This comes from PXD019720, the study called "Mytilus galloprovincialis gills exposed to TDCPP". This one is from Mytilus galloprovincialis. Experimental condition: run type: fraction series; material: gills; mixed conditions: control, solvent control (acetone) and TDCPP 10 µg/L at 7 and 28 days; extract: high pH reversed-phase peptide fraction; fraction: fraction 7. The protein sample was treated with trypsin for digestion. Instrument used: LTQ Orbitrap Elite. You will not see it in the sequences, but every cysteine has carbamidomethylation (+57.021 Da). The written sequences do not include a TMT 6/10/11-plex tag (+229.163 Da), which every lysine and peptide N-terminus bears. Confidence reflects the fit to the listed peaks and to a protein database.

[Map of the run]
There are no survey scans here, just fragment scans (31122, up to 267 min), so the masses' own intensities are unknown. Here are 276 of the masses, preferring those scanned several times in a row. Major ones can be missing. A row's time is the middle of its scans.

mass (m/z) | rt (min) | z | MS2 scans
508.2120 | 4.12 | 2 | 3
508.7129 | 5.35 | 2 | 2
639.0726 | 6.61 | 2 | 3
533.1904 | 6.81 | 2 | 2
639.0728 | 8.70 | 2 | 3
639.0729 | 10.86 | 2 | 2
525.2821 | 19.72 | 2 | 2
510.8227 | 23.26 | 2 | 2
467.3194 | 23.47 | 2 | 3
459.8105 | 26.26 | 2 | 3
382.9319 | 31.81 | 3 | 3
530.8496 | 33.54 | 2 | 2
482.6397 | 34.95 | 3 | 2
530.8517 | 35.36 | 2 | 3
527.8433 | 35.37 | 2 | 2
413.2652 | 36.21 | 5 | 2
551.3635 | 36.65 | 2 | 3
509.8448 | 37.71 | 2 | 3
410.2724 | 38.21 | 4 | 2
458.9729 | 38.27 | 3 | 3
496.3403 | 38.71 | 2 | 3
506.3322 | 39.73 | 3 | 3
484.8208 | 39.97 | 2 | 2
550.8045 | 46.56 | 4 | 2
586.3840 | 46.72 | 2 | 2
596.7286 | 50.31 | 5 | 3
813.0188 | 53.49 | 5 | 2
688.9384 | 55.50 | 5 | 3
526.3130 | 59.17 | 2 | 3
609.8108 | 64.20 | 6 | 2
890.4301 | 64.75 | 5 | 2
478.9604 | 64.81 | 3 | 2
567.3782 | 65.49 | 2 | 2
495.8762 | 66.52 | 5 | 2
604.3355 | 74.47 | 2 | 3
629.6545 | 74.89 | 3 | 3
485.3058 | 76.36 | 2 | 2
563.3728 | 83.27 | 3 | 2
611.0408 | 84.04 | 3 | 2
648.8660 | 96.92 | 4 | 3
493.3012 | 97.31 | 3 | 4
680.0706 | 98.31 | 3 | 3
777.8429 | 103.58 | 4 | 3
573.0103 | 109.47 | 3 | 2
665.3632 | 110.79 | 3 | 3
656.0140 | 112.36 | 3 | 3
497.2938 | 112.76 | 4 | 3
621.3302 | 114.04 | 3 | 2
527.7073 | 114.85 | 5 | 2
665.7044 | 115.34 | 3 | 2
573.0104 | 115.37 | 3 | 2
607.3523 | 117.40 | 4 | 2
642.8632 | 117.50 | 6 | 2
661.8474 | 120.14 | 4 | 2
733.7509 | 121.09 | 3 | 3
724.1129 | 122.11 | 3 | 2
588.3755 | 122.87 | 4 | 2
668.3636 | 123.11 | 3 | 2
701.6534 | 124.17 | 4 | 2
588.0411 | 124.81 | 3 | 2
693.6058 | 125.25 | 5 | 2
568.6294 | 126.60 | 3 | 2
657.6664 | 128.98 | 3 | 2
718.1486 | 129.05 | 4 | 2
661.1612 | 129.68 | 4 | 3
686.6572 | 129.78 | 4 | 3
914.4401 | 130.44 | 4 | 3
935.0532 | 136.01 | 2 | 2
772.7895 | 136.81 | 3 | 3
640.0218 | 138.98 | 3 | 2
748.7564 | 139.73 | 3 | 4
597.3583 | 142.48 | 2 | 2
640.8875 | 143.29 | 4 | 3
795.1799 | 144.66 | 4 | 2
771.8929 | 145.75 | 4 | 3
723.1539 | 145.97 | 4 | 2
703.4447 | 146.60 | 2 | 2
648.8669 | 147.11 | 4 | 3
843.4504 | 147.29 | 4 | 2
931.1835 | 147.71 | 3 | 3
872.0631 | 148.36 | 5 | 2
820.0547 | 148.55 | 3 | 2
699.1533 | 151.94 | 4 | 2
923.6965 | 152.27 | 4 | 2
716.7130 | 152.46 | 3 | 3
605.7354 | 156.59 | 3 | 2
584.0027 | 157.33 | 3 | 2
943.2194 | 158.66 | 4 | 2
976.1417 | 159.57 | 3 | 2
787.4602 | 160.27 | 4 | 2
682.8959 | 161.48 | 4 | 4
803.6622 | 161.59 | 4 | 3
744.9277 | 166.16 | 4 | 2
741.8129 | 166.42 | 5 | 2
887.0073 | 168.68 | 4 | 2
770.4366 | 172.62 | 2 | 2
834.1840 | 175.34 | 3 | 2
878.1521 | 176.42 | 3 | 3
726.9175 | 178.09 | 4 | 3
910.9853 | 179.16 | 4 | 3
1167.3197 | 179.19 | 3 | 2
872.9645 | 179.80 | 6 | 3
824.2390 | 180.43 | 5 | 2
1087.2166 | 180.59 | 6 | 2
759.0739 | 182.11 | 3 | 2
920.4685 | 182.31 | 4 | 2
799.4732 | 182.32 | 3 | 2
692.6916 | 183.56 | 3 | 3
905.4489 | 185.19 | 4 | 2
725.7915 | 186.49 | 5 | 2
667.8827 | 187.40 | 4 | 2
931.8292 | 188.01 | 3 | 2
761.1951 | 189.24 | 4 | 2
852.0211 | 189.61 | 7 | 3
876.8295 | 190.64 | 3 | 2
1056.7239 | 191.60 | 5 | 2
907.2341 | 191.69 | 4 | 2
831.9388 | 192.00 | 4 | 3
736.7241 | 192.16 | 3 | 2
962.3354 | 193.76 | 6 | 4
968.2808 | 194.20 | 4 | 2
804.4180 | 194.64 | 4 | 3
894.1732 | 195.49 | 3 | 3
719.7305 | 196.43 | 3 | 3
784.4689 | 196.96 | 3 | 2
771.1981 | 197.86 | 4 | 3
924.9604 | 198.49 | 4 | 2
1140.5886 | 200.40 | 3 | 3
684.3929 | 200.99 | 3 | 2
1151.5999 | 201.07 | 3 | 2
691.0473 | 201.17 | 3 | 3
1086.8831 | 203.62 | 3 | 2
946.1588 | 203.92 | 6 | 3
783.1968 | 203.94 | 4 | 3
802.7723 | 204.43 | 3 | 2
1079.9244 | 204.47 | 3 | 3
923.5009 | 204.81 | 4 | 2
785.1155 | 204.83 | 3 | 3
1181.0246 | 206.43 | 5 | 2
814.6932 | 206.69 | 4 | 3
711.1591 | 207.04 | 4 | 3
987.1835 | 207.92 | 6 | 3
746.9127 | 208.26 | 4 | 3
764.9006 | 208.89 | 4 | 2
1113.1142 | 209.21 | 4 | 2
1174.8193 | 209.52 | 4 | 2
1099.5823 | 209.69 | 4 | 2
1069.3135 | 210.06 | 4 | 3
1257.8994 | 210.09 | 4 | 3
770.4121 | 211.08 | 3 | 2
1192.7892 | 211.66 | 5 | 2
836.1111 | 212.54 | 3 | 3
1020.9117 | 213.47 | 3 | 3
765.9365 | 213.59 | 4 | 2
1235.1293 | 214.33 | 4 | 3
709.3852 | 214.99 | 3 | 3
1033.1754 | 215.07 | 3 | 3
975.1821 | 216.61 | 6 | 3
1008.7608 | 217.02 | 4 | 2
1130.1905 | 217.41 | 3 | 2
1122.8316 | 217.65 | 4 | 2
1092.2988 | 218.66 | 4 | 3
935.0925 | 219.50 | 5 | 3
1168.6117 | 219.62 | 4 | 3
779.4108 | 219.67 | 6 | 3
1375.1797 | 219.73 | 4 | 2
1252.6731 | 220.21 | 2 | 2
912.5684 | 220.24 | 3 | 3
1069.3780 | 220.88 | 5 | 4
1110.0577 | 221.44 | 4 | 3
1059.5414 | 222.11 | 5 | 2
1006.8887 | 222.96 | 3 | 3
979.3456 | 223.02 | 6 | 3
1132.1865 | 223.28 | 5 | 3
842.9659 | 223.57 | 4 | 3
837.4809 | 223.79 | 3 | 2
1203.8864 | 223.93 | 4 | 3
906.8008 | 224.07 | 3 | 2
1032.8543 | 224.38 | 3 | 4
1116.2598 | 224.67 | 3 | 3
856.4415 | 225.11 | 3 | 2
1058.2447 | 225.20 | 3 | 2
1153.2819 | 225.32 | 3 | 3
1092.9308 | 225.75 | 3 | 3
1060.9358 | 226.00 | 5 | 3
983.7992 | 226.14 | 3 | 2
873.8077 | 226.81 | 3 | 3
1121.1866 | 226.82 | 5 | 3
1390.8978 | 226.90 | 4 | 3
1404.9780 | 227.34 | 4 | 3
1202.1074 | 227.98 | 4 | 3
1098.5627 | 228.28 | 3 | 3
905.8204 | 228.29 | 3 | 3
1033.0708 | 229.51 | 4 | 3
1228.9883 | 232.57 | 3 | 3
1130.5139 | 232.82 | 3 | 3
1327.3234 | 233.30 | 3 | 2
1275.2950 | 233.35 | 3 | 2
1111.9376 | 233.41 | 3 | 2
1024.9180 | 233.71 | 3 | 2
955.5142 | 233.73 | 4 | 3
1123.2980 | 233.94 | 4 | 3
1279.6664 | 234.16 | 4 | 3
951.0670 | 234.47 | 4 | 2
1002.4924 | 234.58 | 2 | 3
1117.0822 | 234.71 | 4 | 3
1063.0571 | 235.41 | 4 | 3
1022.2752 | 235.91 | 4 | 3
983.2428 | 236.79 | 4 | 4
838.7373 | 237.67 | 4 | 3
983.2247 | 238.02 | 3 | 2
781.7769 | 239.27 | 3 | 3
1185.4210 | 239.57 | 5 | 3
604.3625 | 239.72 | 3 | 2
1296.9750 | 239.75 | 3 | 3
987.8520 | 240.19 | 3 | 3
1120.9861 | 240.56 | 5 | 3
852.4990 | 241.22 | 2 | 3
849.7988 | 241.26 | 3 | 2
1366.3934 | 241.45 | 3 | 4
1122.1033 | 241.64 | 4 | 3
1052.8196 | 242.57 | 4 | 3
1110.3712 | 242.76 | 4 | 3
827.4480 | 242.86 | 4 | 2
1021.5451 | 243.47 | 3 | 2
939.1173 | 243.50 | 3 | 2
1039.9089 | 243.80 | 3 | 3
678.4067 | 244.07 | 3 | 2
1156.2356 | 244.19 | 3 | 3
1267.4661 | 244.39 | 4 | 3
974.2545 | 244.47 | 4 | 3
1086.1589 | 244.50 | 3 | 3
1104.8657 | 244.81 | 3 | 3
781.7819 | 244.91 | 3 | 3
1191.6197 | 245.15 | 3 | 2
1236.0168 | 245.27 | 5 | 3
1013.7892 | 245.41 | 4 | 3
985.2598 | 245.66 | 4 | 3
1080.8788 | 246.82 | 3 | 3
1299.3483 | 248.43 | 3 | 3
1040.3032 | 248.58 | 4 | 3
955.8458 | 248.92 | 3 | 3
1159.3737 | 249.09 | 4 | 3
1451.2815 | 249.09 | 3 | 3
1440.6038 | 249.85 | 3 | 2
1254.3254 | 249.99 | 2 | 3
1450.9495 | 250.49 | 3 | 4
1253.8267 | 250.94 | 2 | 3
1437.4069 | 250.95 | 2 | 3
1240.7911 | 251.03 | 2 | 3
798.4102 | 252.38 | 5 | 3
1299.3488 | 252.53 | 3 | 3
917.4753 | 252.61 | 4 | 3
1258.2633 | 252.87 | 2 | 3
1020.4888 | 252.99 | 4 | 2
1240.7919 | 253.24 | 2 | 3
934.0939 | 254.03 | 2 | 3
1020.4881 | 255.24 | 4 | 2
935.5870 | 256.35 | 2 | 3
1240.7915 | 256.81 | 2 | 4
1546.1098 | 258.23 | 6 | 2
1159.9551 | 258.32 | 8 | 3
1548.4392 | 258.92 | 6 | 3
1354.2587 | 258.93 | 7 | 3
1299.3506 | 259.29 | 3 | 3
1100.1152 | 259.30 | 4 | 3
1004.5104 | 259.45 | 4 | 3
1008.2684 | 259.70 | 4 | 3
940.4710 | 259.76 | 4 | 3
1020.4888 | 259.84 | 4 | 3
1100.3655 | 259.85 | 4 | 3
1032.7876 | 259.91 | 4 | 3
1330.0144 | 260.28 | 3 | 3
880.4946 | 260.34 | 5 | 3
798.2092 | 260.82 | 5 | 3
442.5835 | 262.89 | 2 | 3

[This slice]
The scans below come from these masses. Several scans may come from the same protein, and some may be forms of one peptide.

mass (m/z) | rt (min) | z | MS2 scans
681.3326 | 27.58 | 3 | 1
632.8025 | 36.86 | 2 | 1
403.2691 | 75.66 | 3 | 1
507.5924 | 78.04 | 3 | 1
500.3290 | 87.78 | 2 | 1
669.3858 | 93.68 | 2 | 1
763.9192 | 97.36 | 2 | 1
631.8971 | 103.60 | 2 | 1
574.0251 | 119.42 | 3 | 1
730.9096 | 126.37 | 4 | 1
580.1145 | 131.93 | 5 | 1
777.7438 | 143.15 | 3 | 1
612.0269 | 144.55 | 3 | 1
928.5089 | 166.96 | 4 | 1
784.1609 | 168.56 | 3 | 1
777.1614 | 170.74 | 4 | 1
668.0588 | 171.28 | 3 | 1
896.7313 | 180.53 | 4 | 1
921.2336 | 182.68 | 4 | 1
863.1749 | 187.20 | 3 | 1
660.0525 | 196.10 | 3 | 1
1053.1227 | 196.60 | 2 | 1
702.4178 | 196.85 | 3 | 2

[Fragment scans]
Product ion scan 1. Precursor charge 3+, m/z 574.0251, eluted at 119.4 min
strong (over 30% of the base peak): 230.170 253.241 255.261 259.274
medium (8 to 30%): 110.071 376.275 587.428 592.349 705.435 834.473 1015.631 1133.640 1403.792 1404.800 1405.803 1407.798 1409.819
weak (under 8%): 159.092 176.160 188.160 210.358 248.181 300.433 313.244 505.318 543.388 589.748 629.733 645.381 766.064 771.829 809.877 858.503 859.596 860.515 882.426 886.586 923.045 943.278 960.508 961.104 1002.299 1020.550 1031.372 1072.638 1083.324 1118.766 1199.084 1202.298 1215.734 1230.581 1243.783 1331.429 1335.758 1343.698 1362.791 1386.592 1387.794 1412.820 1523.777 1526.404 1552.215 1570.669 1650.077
Rank 1: KLWELSEK
Certainty: high, 99%
Source protein: Retinol dehydrogenase 12 (MGAL_10B054566, A0A8B6HEY7)
Ion assignments: 376.275 is y1 | 505.318 is y2 | 592.349 is y3 | 705.435 is y4 | 834.473 is y5 | 1020.550 is y6 | 1133.640 is y7 | 587.428 is b1 | 886.586 is b3 | 1015.631 is b4 | 159.092 is imm. W | 230.170 is intact tag

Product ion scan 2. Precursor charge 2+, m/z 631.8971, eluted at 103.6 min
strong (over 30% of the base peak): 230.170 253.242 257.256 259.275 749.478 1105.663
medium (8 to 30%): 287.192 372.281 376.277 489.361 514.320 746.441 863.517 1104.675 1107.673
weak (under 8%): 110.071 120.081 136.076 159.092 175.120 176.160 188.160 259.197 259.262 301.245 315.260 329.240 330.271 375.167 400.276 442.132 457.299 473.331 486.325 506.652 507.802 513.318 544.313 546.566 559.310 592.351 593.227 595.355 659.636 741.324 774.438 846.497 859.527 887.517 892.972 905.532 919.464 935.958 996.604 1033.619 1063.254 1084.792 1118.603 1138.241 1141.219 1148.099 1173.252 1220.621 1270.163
Rank 1: GINPYIK
Certainty: low, 40%
Lower-ranked matches: none of these [low, 60%]
Source protein: Uncharacterized protein (AM593_05676, A0A409V643), if the peptide is right
Ion assignments: 376.277 is y1 | 489.361 is y2 | 749.478 is y4 | 863.517 is y5 | 287.192 is b1 | 400.276 is b2 | 514.320 is b3 | 774.438 is b5 | 887.517 is b6 | 846.497 is y5-NH3 | 259.197 is a1 | 372.281 is a2 | 486.325 is a3 | 746.441 is a5 | 859.527 is a6 | 375.167 is int(NPY) | 136.076 is imm. Y | 230.170 is intact tag

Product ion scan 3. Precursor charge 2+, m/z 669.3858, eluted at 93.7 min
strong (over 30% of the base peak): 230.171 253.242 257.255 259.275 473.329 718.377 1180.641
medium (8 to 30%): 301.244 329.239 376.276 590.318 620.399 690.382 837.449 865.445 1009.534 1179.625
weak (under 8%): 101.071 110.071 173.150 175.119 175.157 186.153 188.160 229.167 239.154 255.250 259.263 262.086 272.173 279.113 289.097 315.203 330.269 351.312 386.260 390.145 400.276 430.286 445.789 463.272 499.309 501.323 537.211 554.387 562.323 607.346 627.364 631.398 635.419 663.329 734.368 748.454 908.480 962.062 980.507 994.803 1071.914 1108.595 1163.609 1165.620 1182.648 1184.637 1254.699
Rank 1: VTCQFPK
Certainty: high, 99%
Source protein: Fibrillin 1 (MGAL_10B012174, A0A8B6BVV5)
Ion assignments: 376.276 is y1 | 473.329 is y2 | 620.399 is y3 | 748.454 is y4 | 908.480 is y5 | 1009.534 is y6 | 329.239 is b1 | 430.286 is b2 | 590.318 is b3 | 718.377 is b4 | 865.445 is b5 | 301.244 is a1 | 562.323 is a3 | 690.382 is a4 | 837.449 is a5 | 390.145 is int(TCQ) | 537.211 is int(TCQF) | 101.071 is imm. Q | 230.171 is intact tag

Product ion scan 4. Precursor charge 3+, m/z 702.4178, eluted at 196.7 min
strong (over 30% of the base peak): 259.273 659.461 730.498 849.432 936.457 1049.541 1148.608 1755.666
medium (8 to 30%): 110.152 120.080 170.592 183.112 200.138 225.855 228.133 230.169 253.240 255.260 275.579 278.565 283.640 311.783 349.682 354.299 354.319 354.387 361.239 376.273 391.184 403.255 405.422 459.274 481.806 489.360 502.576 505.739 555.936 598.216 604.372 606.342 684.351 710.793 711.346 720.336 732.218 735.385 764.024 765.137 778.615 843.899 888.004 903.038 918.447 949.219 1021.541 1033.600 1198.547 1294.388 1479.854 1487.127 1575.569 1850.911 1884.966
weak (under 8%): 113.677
Rank 1: QTFENSLVQVAGILK
Certainty: high, 99%
Source protein: UBC core domain-containing protein (MGAL_10B037495, A0A8B6EK71)
Ion assignments: 376.273 is y1 | 489.360 is y2 | 659.461 is y4 | 730.498 is y5 | 459.274 is b2 | 606.342 is b3 | 735.385 is b4 | 849.432 is b5 | 936.457 is b6 | 1049.541 is b7 | 1148.608 is b8 | 918.447 is b6-H2O | 1021.541 is a7 | 228.133 is int(VAG) | 120.080 is imm. F | 230.169 is intact tag

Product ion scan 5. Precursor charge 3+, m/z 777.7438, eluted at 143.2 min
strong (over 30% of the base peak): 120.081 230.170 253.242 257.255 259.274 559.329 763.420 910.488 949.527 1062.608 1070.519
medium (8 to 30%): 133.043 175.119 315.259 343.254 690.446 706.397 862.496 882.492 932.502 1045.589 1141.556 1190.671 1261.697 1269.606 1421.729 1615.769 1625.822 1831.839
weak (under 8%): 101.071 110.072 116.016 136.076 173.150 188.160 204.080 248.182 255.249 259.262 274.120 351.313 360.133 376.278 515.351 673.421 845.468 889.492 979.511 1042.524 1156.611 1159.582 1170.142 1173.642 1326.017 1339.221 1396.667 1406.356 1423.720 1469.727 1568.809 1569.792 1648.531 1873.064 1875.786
Rank 1: LTDFGFCAQLSGDSAKR
Certainty: high, 99%
Source protein: non-specific serine/threonine protein kinase (MGAL_10B094102, A0A8B6HFZ0)
Ion assignments: 175.119 is y1 | 690.446 is y4 | 862.496 is y6 | 949.527 is y7 | 1062.608 is y8 | 1190.671 is y9 | 1261.697 is y10 | 1421.729 is y11 | 1568.809 is y12 | 1625.822 is y13 | 343.254 is b1 | 559.329 is b3 | 706.397 is b4 | 763.420 is b5 | 910.488 is b6 | 1070.519 is b7 | 1141.556 is b8 | 1269.606 is b9 | 1469.727 is b11 | 515.351 is y2-NH3 | 673.421 is y4-NH3 | 845.468 is y6-NH3 | 932.502 is y7-NH3 | 1045.589 is y8-NH3 | 1173.642 is y9-NH3 | 315.259 is a1 | 882.492 is a6 | 1042.524 is a7 | 360.133 is int(CAQ) | 101.071 is imm. Q | 120.081 is imm. F | 133.043 is imm. C(cam) | 230.170 is intact tag

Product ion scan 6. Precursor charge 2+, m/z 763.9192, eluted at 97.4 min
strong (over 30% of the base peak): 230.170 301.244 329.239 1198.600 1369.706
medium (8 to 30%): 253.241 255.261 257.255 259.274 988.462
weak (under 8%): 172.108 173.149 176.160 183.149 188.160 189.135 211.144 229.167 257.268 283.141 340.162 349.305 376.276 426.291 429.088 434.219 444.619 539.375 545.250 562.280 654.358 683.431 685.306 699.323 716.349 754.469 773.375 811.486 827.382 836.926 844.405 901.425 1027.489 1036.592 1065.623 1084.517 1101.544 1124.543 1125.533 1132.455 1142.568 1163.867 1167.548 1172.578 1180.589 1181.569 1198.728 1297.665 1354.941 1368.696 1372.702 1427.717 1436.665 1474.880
Rank 1: VPLSGAGPGQGMGR[Methyl]
Certainty: fairly high, 90%
Source protein: Sm protein B (MGAL_10B064385, A0A8B6BQ12)
Ion assignments: 189.135 is y1 | 434.219 is y4 | 562.280 is y5 | 716.349 is y7 | 773.375 is y8 | 844.405 is y9 | 901.425 is y10 | 988.462 is y11 | 1101.544 is y12 | 1198.600 is y13 | 329.239 is b1 | 426.291 is b2 | 539.375 is b3 | 683.431 is b5 | 754.469 is b6 | 811.486 is b7 | 172.108 is y1-NH3 | 545.250 is y5-NH3 | 699.323 is y7-NH3 | 827.382 is y9-NH3 | 1084.517 is y12-NH3 | 1180.589 is y13-H2O | 1181.569 is y13-NH3 | 301.244 is a1 | 183.149 is int(PL-CO) | 211.144 is int(PL) | 283.141 is int(PGQ) | 340.162 is int(GPGQ) | 230.170 is intact tag

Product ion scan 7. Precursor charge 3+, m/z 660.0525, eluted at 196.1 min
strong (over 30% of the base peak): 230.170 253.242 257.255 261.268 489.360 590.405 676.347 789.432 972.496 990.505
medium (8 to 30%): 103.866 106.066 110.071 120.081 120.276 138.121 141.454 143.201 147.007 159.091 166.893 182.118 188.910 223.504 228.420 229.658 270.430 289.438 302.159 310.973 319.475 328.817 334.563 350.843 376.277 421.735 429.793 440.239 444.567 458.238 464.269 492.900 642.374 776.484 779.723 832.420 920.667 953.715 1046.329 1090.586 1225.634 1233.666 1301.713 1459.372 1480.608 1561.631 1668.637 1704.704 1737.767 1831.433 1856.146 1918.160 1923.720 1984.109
Rank 1: YAPDLNSVIWTIK
Certainty: high, 99%
Source protein: AP-1 complex subunit mu (MGAL_10B089546, A0A8B6GHK9)
Ion assignments: 376.277 is y1 | 489.360 is y2 | 590.405 is y3 | 776.484 is y4 | 464.269 is b2 | 676.347 is b4 | 789.432 is b5 | 990.505 is b7 | 972.496 is b7-H2O | 159.091 is imm. W | 230.170 is intact tag

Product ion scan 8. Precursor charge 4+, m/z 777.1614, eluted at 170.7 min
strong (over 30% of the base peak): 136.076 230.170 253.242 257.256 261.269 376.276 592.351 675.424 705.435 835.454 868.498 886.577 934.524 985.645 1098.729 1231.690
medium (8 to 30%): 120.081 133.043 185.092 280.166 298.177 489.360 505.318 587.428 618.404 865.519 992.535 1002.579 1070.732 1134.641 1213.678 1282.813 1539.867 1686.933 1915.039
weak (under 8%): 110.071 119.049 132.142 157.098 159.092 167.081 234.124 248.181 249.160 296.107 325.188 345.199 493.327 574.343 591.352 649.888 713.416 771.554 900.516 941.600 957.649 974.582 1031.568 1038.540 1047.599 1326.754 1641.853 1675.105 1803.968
Rank 1: DYKHPNIVNFLDCYYLSEK
Certainty: high, 99%
Source protein: non-specific serine/threonine protein kinase (MGAL_10B094102, A0A8B6HFZ0)
Ion assignments: 376.276 is y1 | 505.318 is y2 | 592.351 is y3 | 705.435 is y4 | 868.498 is y5 | 1031.568 is y6 | 345.199 is b1 | 865.519 is b3 | 1002.579 is b4 | 1213.678 is b6 | 1326.754 is b7 | 713.416 is b8++ | 1539.867 is b9 | 1686.933 is b10 | 900.516 is b11++ | 1915.039 is b12 | 574.343 is y3-H2O | 835.454 is b10-NH3++ | 974.582 is a4 | 325.188 is int(PNI) | 110.071 is imm. H | 120.081 is imm. F | 133.043 is imm. C(cam) | 136.076 is imm. Y | 230.170 is intact tag

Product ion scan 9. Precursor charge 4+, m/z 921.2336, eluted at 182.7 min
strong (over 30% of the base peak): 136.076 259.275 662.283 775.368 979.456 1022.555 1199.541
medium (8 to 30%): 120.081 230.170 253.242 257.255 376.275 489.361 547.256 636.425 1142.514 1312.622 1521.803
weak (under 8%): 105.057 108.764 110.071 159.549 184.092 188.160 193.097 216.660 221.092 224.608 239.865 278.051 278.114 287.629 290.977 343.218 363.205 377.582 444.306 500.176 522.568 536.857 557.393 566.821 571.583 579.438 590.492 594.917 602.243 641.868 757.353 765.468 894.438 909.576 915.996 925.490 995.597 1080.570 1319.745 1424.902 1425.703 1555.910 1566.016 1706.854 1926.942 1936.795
Rank 1: SDDDLFGYGLIVSGPTHRPSLTTPCEFLK via the M+1 peak
Certainty: high, 99%
Source protein: UBC core domain-containing protein (MGAL_10B037495, A0A8B6EK71)
Ion assignments: 376.275 is y1 | 489.361 is y2 | 636.425 is y3 | 765.468 is y4 | 925.490 is y5 | 1022.555 is y6 | 1521.803 is y11 | 547.256 is b3 | 662.283 is b4 | 775.368 is b5 | 979.456 is b7 | 1142.514 is b8 | 1199.541 is b9 | 1312.622 is b10 | 1425.703 is b11 | 1319.745 is y9-H2O | 757.353 is b5-H2O | 193.097 is int(GY-CO) | 221.092 is int(GY) | 278.114 is int(GYG) | 110.071 is imm. H | 120.081 is imm. F | 136.076 is imm. Y | 230.170 is intact tag

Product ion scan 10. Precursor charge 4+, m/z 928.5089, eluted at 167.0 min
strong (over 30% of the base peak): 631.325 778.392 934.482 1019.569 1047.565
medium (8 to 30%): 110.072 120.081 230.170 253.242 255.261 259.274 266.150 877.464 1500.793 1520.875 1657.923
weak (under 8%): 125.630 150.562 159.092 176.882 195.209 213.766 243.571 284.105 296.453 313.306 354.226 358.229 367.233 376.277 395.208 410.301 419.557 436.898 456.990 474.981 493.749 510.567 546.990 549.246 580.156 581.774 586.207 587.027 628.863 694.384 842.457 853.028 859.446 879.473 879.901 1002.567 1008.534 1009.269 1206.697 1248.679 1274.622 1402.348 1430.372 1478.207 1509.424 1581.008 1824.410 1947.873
Rank 1: QTGDFVGLPPAWNSLLQHSNISKEEQK
Certainty: fairly high, 90%
Source protein: non-specific serine/threonine protein kinase (MGAL_10B094102, A0A8B6HFZ0)
Ion assignments: 376.277 is y1 | 1206.697 is y6 | 1520.875 is y9 | 1657.923 is y10 | 358.229 is b1 | 631.325 is b4 | 778.392 is b5 | 877.464 is b6 | 934.482 is b7 | 1047.565 is b8 | 859.446 is b6-H2O | 1019.569 is a8 | 266.150 is int(PPA) | 367.233 is int(VGLP) | 110.072 is imm. H | 120.081 is imm. F | 159.092 is imm. W | 230.170 is intact tag

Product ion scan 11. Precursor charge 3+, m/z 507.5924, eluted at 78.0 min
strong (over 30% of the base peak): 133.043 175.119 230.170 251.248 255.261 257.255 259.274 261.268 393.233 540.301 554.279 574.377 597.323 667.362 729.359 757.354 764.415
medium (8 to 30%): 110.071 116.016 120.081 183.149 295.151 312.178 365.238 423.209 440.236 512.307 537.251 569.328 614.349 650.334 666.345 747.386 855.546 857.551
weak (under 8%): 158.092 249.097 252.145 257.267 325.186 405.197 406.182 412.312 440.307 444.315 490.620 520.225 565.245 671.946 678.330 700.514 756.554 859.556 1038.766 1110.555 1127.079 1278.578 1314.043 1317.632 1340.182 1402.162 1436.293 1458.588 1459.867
Rank 1: YFGCPLNQHR
Certainty: high, 99%
Source protein: Defensin (H9AXM9)
Ion assignments: 175.119 is y1 | 312.178 is y2 | 440.236 is y3 | 554.279 is y4 | 667.362 is y5 | 764.415 is y6 | 393.233 is b1 | 540.301 is b2 | 597.323 is b3 | 757.354 is b4 | 158.092 is y1-NH3 | 295.151 is y2-NH3 | 423.209 is y3-NH3 | 537.251 is y4-NH3 | 650.334 is y5-NH3 | 747.386 is y6-NH3 | 365.238 is a1 | 512.307 is a2 | 569.328 is a3 | 729.359 is a4 | 325.186 is int(PLN) | 110.071 is imm. H | 120.081 is imm. F | 133.043 is imm. C(cam) | 230.170 is intact tag

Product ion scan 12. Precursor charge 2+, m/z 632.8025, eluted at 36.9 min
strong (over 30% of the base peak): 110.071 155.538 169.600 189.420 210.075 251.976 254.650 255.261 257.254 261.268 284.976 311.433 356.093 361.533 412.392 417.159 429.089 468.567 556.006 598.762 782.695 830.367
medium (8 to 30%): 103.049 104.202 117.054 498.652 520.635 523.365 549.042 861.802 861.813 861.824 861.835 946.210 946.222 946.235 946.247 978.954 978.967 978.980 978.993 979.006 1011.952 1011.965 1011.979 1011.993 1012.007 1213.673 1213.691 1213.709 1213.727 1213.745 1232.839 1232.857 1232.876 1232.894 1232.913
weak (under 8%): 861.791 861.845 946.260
Rank 1: none found

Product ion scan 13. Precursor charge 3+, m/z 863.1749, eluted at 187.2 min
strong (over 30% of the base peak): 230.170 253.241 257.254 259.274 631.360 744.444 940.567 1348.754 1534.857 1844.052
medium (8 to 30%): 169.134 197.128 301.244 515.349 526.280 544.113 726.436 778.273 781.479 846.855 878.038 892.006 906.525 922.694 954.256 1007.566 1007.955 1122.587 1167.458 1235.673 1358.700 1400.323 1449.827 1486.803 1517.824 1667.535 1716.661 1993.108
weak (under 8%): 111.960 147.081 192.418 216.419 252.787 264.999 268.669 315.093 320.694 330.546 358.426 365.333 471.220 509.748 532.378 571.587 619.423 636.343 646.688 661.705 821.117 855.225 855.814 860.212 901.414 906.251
Rank 1: VQSSLPVISVILDTSTADRK
Certainty: high, 99%
Source protein: Fibrillin 1 (MGAL_10B012174, A0A8B6BVV5)
Ion assignments: 532.378 is y2 | 906.525 is y6 | 1007.566 is y7 | 1122.587 is y8 | 1235.673 is y9 | 1348.754 is y10 | 1534.857 is y12 | 1844.052 is y15 | 631.360 is b4 | 744.444 is b5 | 940.567 is b7 | 515.349 is y2-NH3 | 1517.824 is y12-NH3 | 726.436 is b5-H2O | 301.244 is a1 | 169.134 is int(PV-CO) | 197.128 is int(PV) | 230.170 is intact tag

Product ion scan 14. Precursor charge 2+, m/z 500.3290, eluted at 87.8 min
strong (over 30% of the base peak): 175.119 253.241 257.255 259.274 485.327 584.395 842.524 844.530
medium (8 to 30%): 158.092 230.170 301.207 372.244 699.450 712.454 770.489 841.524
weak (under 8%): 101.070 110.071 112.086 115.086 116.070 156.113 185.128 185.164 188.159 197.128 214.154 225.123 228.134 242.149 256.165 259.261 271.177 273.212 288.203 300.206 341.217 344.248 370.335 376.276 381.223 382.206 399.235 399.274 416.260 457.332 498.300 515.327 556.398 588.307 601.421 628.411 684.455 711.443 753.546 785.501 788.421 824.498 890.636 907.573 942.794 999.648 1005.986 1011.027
Rank 1: AALVQIR
Certainty: fairly high, 90%
Source protein: Protein N-terminal asparagine amidohydrolase (MGAL_10B029704, A0A8B6FVB4)
Ion assignments: 175.119 is y1 | 288.203 is y2 | 416.260 is y3 | 515.327 is y4 | 628.411 is y5 | 699.450 is y6 | 301.207 is b1 | 372.244 is b2 | 485.327 is b3 | 584.395 is b4 | 712.454 is b5 | 158.092 is y1-NH3 | 271.177 is y2-NH3 | 399.235 is y3-NH3 | 498.300 is y4-NH3 | 273.212 is a1 | 344.248 is a2 | 457.332 is a3 | 556.398 is a4 | 684.455 is a5 | 999.648 is p | 341.217 is int(LVQ) | 101.070 is imm. Q | 112.086 is imm. R-NH3 | 230.170 is intact tag

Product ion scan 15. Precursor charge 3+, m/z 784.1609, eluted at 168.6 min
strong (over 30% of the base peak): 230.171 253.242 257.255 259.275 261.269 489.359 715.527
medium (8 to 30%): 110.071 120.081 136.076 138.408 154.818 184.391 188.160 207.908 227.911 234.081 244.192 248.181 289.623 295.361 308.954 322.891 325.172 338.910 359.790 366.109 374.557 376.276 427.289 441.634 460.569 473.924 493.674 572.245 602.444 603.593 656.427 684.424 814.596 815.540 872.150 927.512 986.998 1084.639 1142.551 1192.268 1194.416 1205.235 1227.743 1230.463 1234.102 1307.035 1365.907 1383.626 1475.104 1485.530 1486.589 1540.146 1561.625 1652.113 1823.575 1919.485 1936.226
Rank 1: LKDGPDPQNIVLILK
Certainty: fairly high, 90%
Source protein: DnaJ homolog subfamily C member 13 (MGAL_10B074918, A0A8B6FD54)
Ion assignments: 376.276 is y1 | 489.359 is y2 | 602.444 is y3 | 715.527 is y4 | 814.596 is y5 | 815.540 is b3 | 1084.639 is b6 | 230.171 is intact tag

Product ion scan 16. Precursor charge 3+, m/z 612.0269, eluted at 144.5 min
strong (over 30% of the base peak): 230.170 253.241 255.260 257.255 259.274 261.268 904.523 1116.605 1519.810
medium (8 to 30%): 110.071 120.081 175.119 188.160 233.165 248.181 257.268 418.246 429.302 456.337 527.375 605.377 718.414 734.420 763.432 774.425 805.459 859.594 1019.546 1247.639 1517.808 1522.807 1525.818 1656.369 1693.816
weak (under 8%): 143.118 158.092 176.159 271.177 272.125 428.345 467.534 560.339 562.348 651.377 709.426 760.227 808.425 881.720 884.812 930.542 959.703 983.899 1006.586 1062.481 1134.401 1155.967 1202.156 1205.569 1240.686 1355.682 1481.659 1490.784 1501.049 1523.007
Rank 1: KMPDVAEAVFLR
Certainty: high, 99%
Source protein: Ion transport domain-containing protein (MGAL_10B009015, A0A8B6GIP7)
Ion assignments: 175.119 is y1 | 605.377 is y5 | 734.420 is y6 | 805.459 is y7 | 904.523 is y8 | 1019.546 is y9 | 1116.605 is y10 | 1247.639 is y11 | 930.542 is b4 | 158.092 is y1-NH3 | 271.177 is y2-NH3 | 418.246 is y3-NH3 | 272.125 is int(AEA) | 120.081 is imm. F | 230.170 is intact tag

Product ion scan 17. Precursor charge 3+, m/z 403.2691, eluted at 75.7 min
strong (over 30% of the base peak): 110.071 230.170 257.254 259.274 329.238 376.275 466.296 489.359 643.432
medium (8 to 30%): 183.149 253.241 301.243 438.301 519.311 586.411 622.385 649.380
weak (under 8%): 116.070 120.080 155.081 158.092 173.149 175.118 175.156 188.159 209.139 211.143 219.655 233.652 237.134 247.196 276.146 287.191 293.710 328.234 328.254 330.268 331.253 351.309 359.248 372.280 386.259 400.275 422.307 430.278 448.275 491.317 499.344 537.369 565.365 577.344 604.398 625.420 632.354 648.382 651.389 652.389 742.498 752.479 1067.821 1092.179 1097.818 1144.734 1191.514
Rank 1: VHVGPLK
Certainty: high, 99%
Source protein: Fibrillin 1 (MGAL_10B012174, A0A8B6BVV5)
Ion assignments: 376.275 is y1 | 489.359 is y2 | 586.411 is y3 | 293.710 is y3++ | 643.432 is y4 | 742.498 is y5 | 329.238 is b1 | 466.296 is b2 | 233.652 is b2++ | 565.365 is b3 | 622.385 is b4 | 359.248 is y1-NH3 | 625.420 is y4-H2O | 301.243 is a1 | 438.301 is a2 | 537.369 is a3 | 604.398 is p++ | 155.081 is int(GP) | 183.149 is int(PL-CO) | 209.139 is int(HV-CO) | 211.143 is int(PL) | 237.134 is int(HV) | 110.071 is imm. H | 230.170 is intact tag

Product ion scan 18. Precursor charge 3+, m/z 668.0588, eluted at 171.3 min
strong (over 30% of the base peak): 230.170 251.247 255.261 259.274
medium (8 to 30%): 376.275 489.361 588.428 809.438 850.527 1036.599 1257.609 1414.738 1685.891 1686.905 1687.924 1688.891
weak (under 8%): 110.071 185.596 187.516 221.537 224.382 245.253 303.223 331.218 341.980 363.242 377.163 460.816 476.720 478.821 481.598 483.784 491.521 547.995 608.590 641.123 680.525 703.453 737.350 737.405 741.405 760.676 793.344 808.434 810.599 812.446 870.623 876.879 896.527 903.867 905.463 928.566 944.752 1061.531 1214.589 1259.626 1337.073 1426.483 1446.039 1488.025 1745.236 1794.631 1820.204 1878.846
Rank 1: TYKDWFDVLK
Certainty: high, 99%
Source protein: UBC core domain-containing protein (MGAL_10B037495, A0A8B6EK71)
Ion assignments: 376.275 is y1 | 489.361 is y2 | 588.428 is y3 | 703.453 is y4 | 850.527 is y5 | 1036.599 is y6 | 331.218 is b1 | 483.784 is b4++ | 1414.738 is b7 | 303.223 is a1 | 230.170 is intact tag

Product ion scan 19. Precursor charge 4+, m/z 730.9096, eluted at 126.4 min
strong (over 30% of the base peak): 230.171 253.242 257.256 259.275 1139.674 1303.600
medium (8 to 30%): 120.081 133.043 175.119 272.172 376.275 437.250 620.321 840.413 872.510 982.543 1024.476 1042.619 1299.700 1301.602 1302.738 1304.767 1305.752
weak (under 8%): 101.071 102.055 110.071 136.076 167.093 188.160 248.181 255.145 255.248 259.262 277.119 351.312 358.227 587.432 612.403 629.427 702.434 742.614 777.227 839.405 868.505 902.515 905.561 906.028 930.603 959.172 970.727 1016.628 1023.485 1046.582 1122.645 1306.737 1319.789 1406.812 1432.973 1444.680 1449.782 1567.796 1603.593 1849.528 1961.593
Rank 1: KITELFESSQCPGLNEKPR
Certainty: high, 99%
Source protein: Caspase 2 (MGAL_10B090674, A0A8B6DQI6)
Ion assignments: 175.119 is y1 | 272.172 is y2 | 629.427 is y3 | 872.510 is y5 | 1042.619 is y7 | 1139.674 is y8 | 1299.700 is y9 | 587.432 is b1 | 930.603 is b4 | 1319.789 is b7 | 1406.812 is b8 | 255.145 is y2-NH3 | 612.403 is y3-NH3 | 1122.645 is y8-NH3 | 868.505 is int(PGLNEK) | 101.071 is imm. Q | 102.055 is imm. E | 120.081 is imm. F | 133.043 is imm. C(cam) | 230.171 is intact tag

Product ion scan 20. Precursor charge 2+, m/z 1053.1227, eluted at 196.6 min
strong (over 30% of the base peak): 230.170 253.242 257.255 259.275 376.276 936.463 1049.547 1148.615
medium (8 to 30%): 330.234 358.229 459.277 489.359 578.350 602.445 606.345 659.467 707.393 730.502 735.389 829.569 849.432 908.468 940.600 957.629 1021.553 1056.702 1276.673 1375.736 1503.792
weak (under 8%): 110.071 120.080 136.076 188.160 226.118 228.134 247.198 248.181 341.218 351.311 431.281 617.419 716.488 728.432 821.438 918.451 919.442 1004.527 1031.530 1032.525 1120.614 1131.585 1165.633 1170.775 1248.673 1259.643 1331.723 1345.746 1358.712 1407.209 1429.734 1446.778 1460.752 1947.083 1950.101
Same neutral mass as scan 4, in a different charge state and at about the same time. Recurring here: scan 4's b5, b6, b7, b8, y1, y2, y4 and y5.
Rank 1: QTFENSLVQVAGILK
Certainty: high, 99%
Source protein: UBC core domain-containing protein (MGAL_10B037495, A0A8B6EK71)
Ion assignments: 376.276 is y1 | 489.359 is y2 | 602.445 is y3 | 659.467 is y4 | 730.502 is y5 | 829.569 is y6 | 957.629 is y7 | 1056.702 is y8 | 358.229 is b1 | 459.277 is b2 | 606.345 is b3 | 735.389 is b4 | 849.432 is b5 | 936.463 is b6 | 1049.547 is b7 | 1148.615 is b8 | 1276.673 is b9 | 1375.736 is b10 | 1446.778 is b11 | 1503.792 is b12 | 940.600 is y7-NH3 | 918.451 is b6-H2O | 919.442 is b6-NH3 | 1031.530 is b7-H2O | 1032.525 is b7-NH3 | 1131.585 is b8-NH3 | 1259.643 is b9-NH3 | 1358.712 is b10-NH3 | 330.234 is a1 | 431.281 is a2 | 578.350 is a3 | 707.393 is a4 | 821.438 is a5 | 908.468 is a6 | 1021.553 is a7 | 1120.614 is a8 | 1248.673 is a9 | 228.134 is int(VQ) | 341.218 is int(LVQ) | 120.080 is imm. F | 230.170 is intact tag

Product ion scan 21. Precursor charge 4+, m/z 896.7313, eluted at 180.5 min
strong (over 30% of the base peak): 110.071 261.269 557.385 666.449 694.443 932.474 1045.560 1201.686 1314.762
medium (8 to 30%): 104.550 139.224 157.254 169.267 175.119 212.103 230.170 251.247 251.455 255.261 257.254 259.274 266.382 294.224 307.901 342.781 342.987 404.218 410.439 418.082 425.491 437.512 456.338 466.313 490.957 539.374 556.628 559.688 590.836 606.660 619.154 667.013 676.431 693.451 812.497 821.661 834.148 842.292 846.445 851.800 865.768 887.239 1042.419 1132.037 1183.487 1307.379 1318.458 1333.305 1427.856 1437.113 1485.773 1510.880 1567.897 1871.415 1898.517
Rank 1: none found

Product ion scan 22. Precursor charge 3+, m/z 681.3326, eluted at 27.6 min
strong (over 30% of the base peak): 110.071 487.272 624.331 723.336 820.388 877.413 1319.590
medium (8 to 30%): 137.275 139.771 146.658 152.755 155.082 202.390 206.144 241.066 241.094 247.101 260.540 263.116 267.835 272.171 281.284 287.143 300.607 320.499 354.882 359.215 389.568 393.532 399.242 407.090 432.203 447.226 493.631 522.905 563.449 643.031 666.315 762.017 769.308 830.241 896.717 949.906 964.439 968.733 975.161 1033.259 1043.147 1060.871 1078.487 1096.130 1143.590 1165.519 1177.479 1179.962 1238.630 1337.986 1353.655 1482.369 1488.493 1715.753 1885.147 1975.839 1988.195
Rank 1: EQHVGPSNSGPGPHCPR
Certainty: high, 99%
Source protein: Cysteine and glycine-rich protein (MGAL_10B051568, A0A8B6HEV7)
Ion assignments: 272.171 is y2 | 432.203 is y3 | 666.315 is y5 | 723.336 is y6 | 820.388 is y7 | 877.413 is y8 | 964.439 is y9 | 1078.487 is y10 | 1165.519 is y11 | 1319.590 is y13 | 359.215 is b1 | 487.272 is b2 | 624.331 is b3 | 155.082 is int(GP) | 110.071 is imm. H

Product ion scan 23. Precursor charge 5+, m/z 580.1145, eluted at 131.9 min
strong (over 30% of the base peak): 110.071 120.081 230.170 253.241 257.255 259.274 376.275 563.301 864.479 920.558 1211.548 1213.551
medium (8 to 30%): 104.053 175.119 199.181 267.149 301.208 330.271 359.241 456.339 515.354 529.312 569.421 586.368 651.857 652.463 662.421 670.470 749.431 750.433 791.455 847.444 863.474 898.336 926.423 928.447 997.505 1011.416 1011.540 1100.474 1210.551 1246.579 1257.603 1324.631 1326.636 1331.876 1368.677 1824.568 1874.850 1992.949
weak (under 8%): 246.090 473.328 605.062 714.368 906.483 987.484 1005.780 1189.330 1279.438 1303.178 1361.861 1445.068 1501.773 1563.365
Rank 1: AFDKHMNLILGDCDEFRK
Certainty: fairly high, 90%
Source protein: Sm protein B (MGAL_10B064385, A0A8B6BQ12)
Ion assignments: 376.275 is y1 | 1368.677 is y9 | 301.208 is b1 | 563.301 is b3 | 920.558 is b4 | 529.312 is b5++ | 651.857 is b7++ | 515.354 is y2-NH3 | 662.421 is y3-NH3 | 791.455 is y4-NH3 | 906.483 is y5-NH3 | 104.053 is imm. M | 110.071 is imm. H | 120.081 is imm. F | 230.170 is intact tag

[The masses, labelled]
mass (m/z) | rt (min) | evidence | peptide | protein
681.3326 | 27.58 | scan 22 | EQHVGPSNSGPGPHCPR | Cysteine and glycine-rich protein (A0A8B6HEV7)
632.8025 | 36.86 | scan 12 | unlabelled | -
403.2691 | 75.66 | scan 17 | VHVGPLK | Fibrillin 1 (A0A8B6BVV5)
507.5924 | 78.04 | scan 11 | YFGCPLNQHR | Defensin (H9AXM9)
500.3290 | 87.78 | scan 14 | AALVQIR | Protein N-terminal asparagine amidohydrolase (A0A8B6FVB4)
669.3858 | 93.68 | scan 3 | VTCQFPK | Fibrillin 1 (A0A8B6BVV5)
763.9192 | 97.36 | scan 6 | VPLSGAGPGQGMGR[Methyl] | Sm protein B (A0A8B6BQ12)
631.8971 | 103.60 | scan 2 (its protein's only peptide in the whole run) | GINPYIK (only a guess) | Uncharacterized protein (A0A409V643), if the peptide is right (rests on one peptide)
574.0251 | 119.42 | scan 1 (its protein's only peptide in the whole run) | KLWELSEK | Retinol dehydrogenase 12 (A0A8B6HEY7) (rests on one peptide)
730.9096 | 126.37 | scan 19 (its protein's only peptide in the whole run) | KITELFESSQCPGLNEKPR | Caspase 2 (A0A8B6DQI6) (rests on one peptide)
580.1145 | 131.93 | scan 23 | AFDKHMNLILGDCDEFRK | Sm protein B (A0A8B6BQ12)
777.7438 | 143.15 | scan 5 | LTDFGFCAQLSGDSAKR | non-specific serine/threonine protein kinase (A0A8B6HFZ0)
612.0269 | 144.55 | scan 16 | KMPDVAEAVFLR | Ion transport domain-containing protein (A0A8B6GIP7)
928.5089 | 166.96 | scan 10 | QTGDFVGLPPAWNSLLQHSNISKEEQK | non-specific serine/threonine protein kinase (A0A8B6HFZ0)
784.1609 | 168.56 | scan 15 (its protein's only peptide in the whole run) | LKDGPDPQNIVLILK | DnaJ homolog subfamily C member 13 (A0A8B6FD54) (rests on one peptide)
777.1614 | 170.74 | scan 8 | DYKHPNIVNFLDCYYLSEK | non-specific serine/threonine protein kinase (A0A8B6HFZ0)
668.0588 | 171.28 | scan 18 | TYKDWFDVLK | UBC core domain-containing protein (A0A8B6EK71)
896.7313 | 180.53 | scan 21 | unlabelled | -
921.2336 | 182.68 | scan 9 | SDDDLFGYGLIVSGPTHRPSLTTPCEFLK via the M+1 peak | UBC core domain-containing protein (A0A8B6EK71)
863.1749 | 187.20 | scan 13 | VQSSLPVISVILDTSTADRK | Fibrillin 1 (A0A8B6BVV5)
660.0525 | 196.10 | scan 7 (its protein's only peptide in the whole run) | YAPDLNSVIWTIK | AP-1 complex subunit mu (A0A8B6GHK9) (rests on one peptide)
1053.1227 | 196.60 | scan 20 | QTFENSLVQVAGILK | UBC core domain-containing protein (A0A8B6EK71)
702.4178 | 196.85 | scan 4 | QTFENSLVQVAGILK | UBC core domain-containing protein (A0A8B6EK71)

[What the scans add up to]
- Scans 3, 13 and 17: 3 peptides of Fibrillin 1 (MGAL_10B012174, A0A8B6BVV5). These scans cover residues 193-199 and 506-532 of its 752 residues.
- Scans 4, 9, 18 and 20: 3 peptides of UBC core domain-containing protein (MGAL_10B037495, A0A8B6EK71). These scans cover residues 220-248, 288-302 and 505-514 of its 703 residues.
- Scans 5, 8 and 10: 3 peptides of non-specific serine/threonine protein kinase (MGAL_10B094102, A0A8B6HFZ0). These scans cover residues 39-65, 262-280 and 348-364 of its 486 residues.
- Scans 6 and 23: 2 peptides of Sm protein B (MGAL_10B064385, A0A8B6BQ12). These scans cover residues 35-52 and 97-110 of its 176 residues.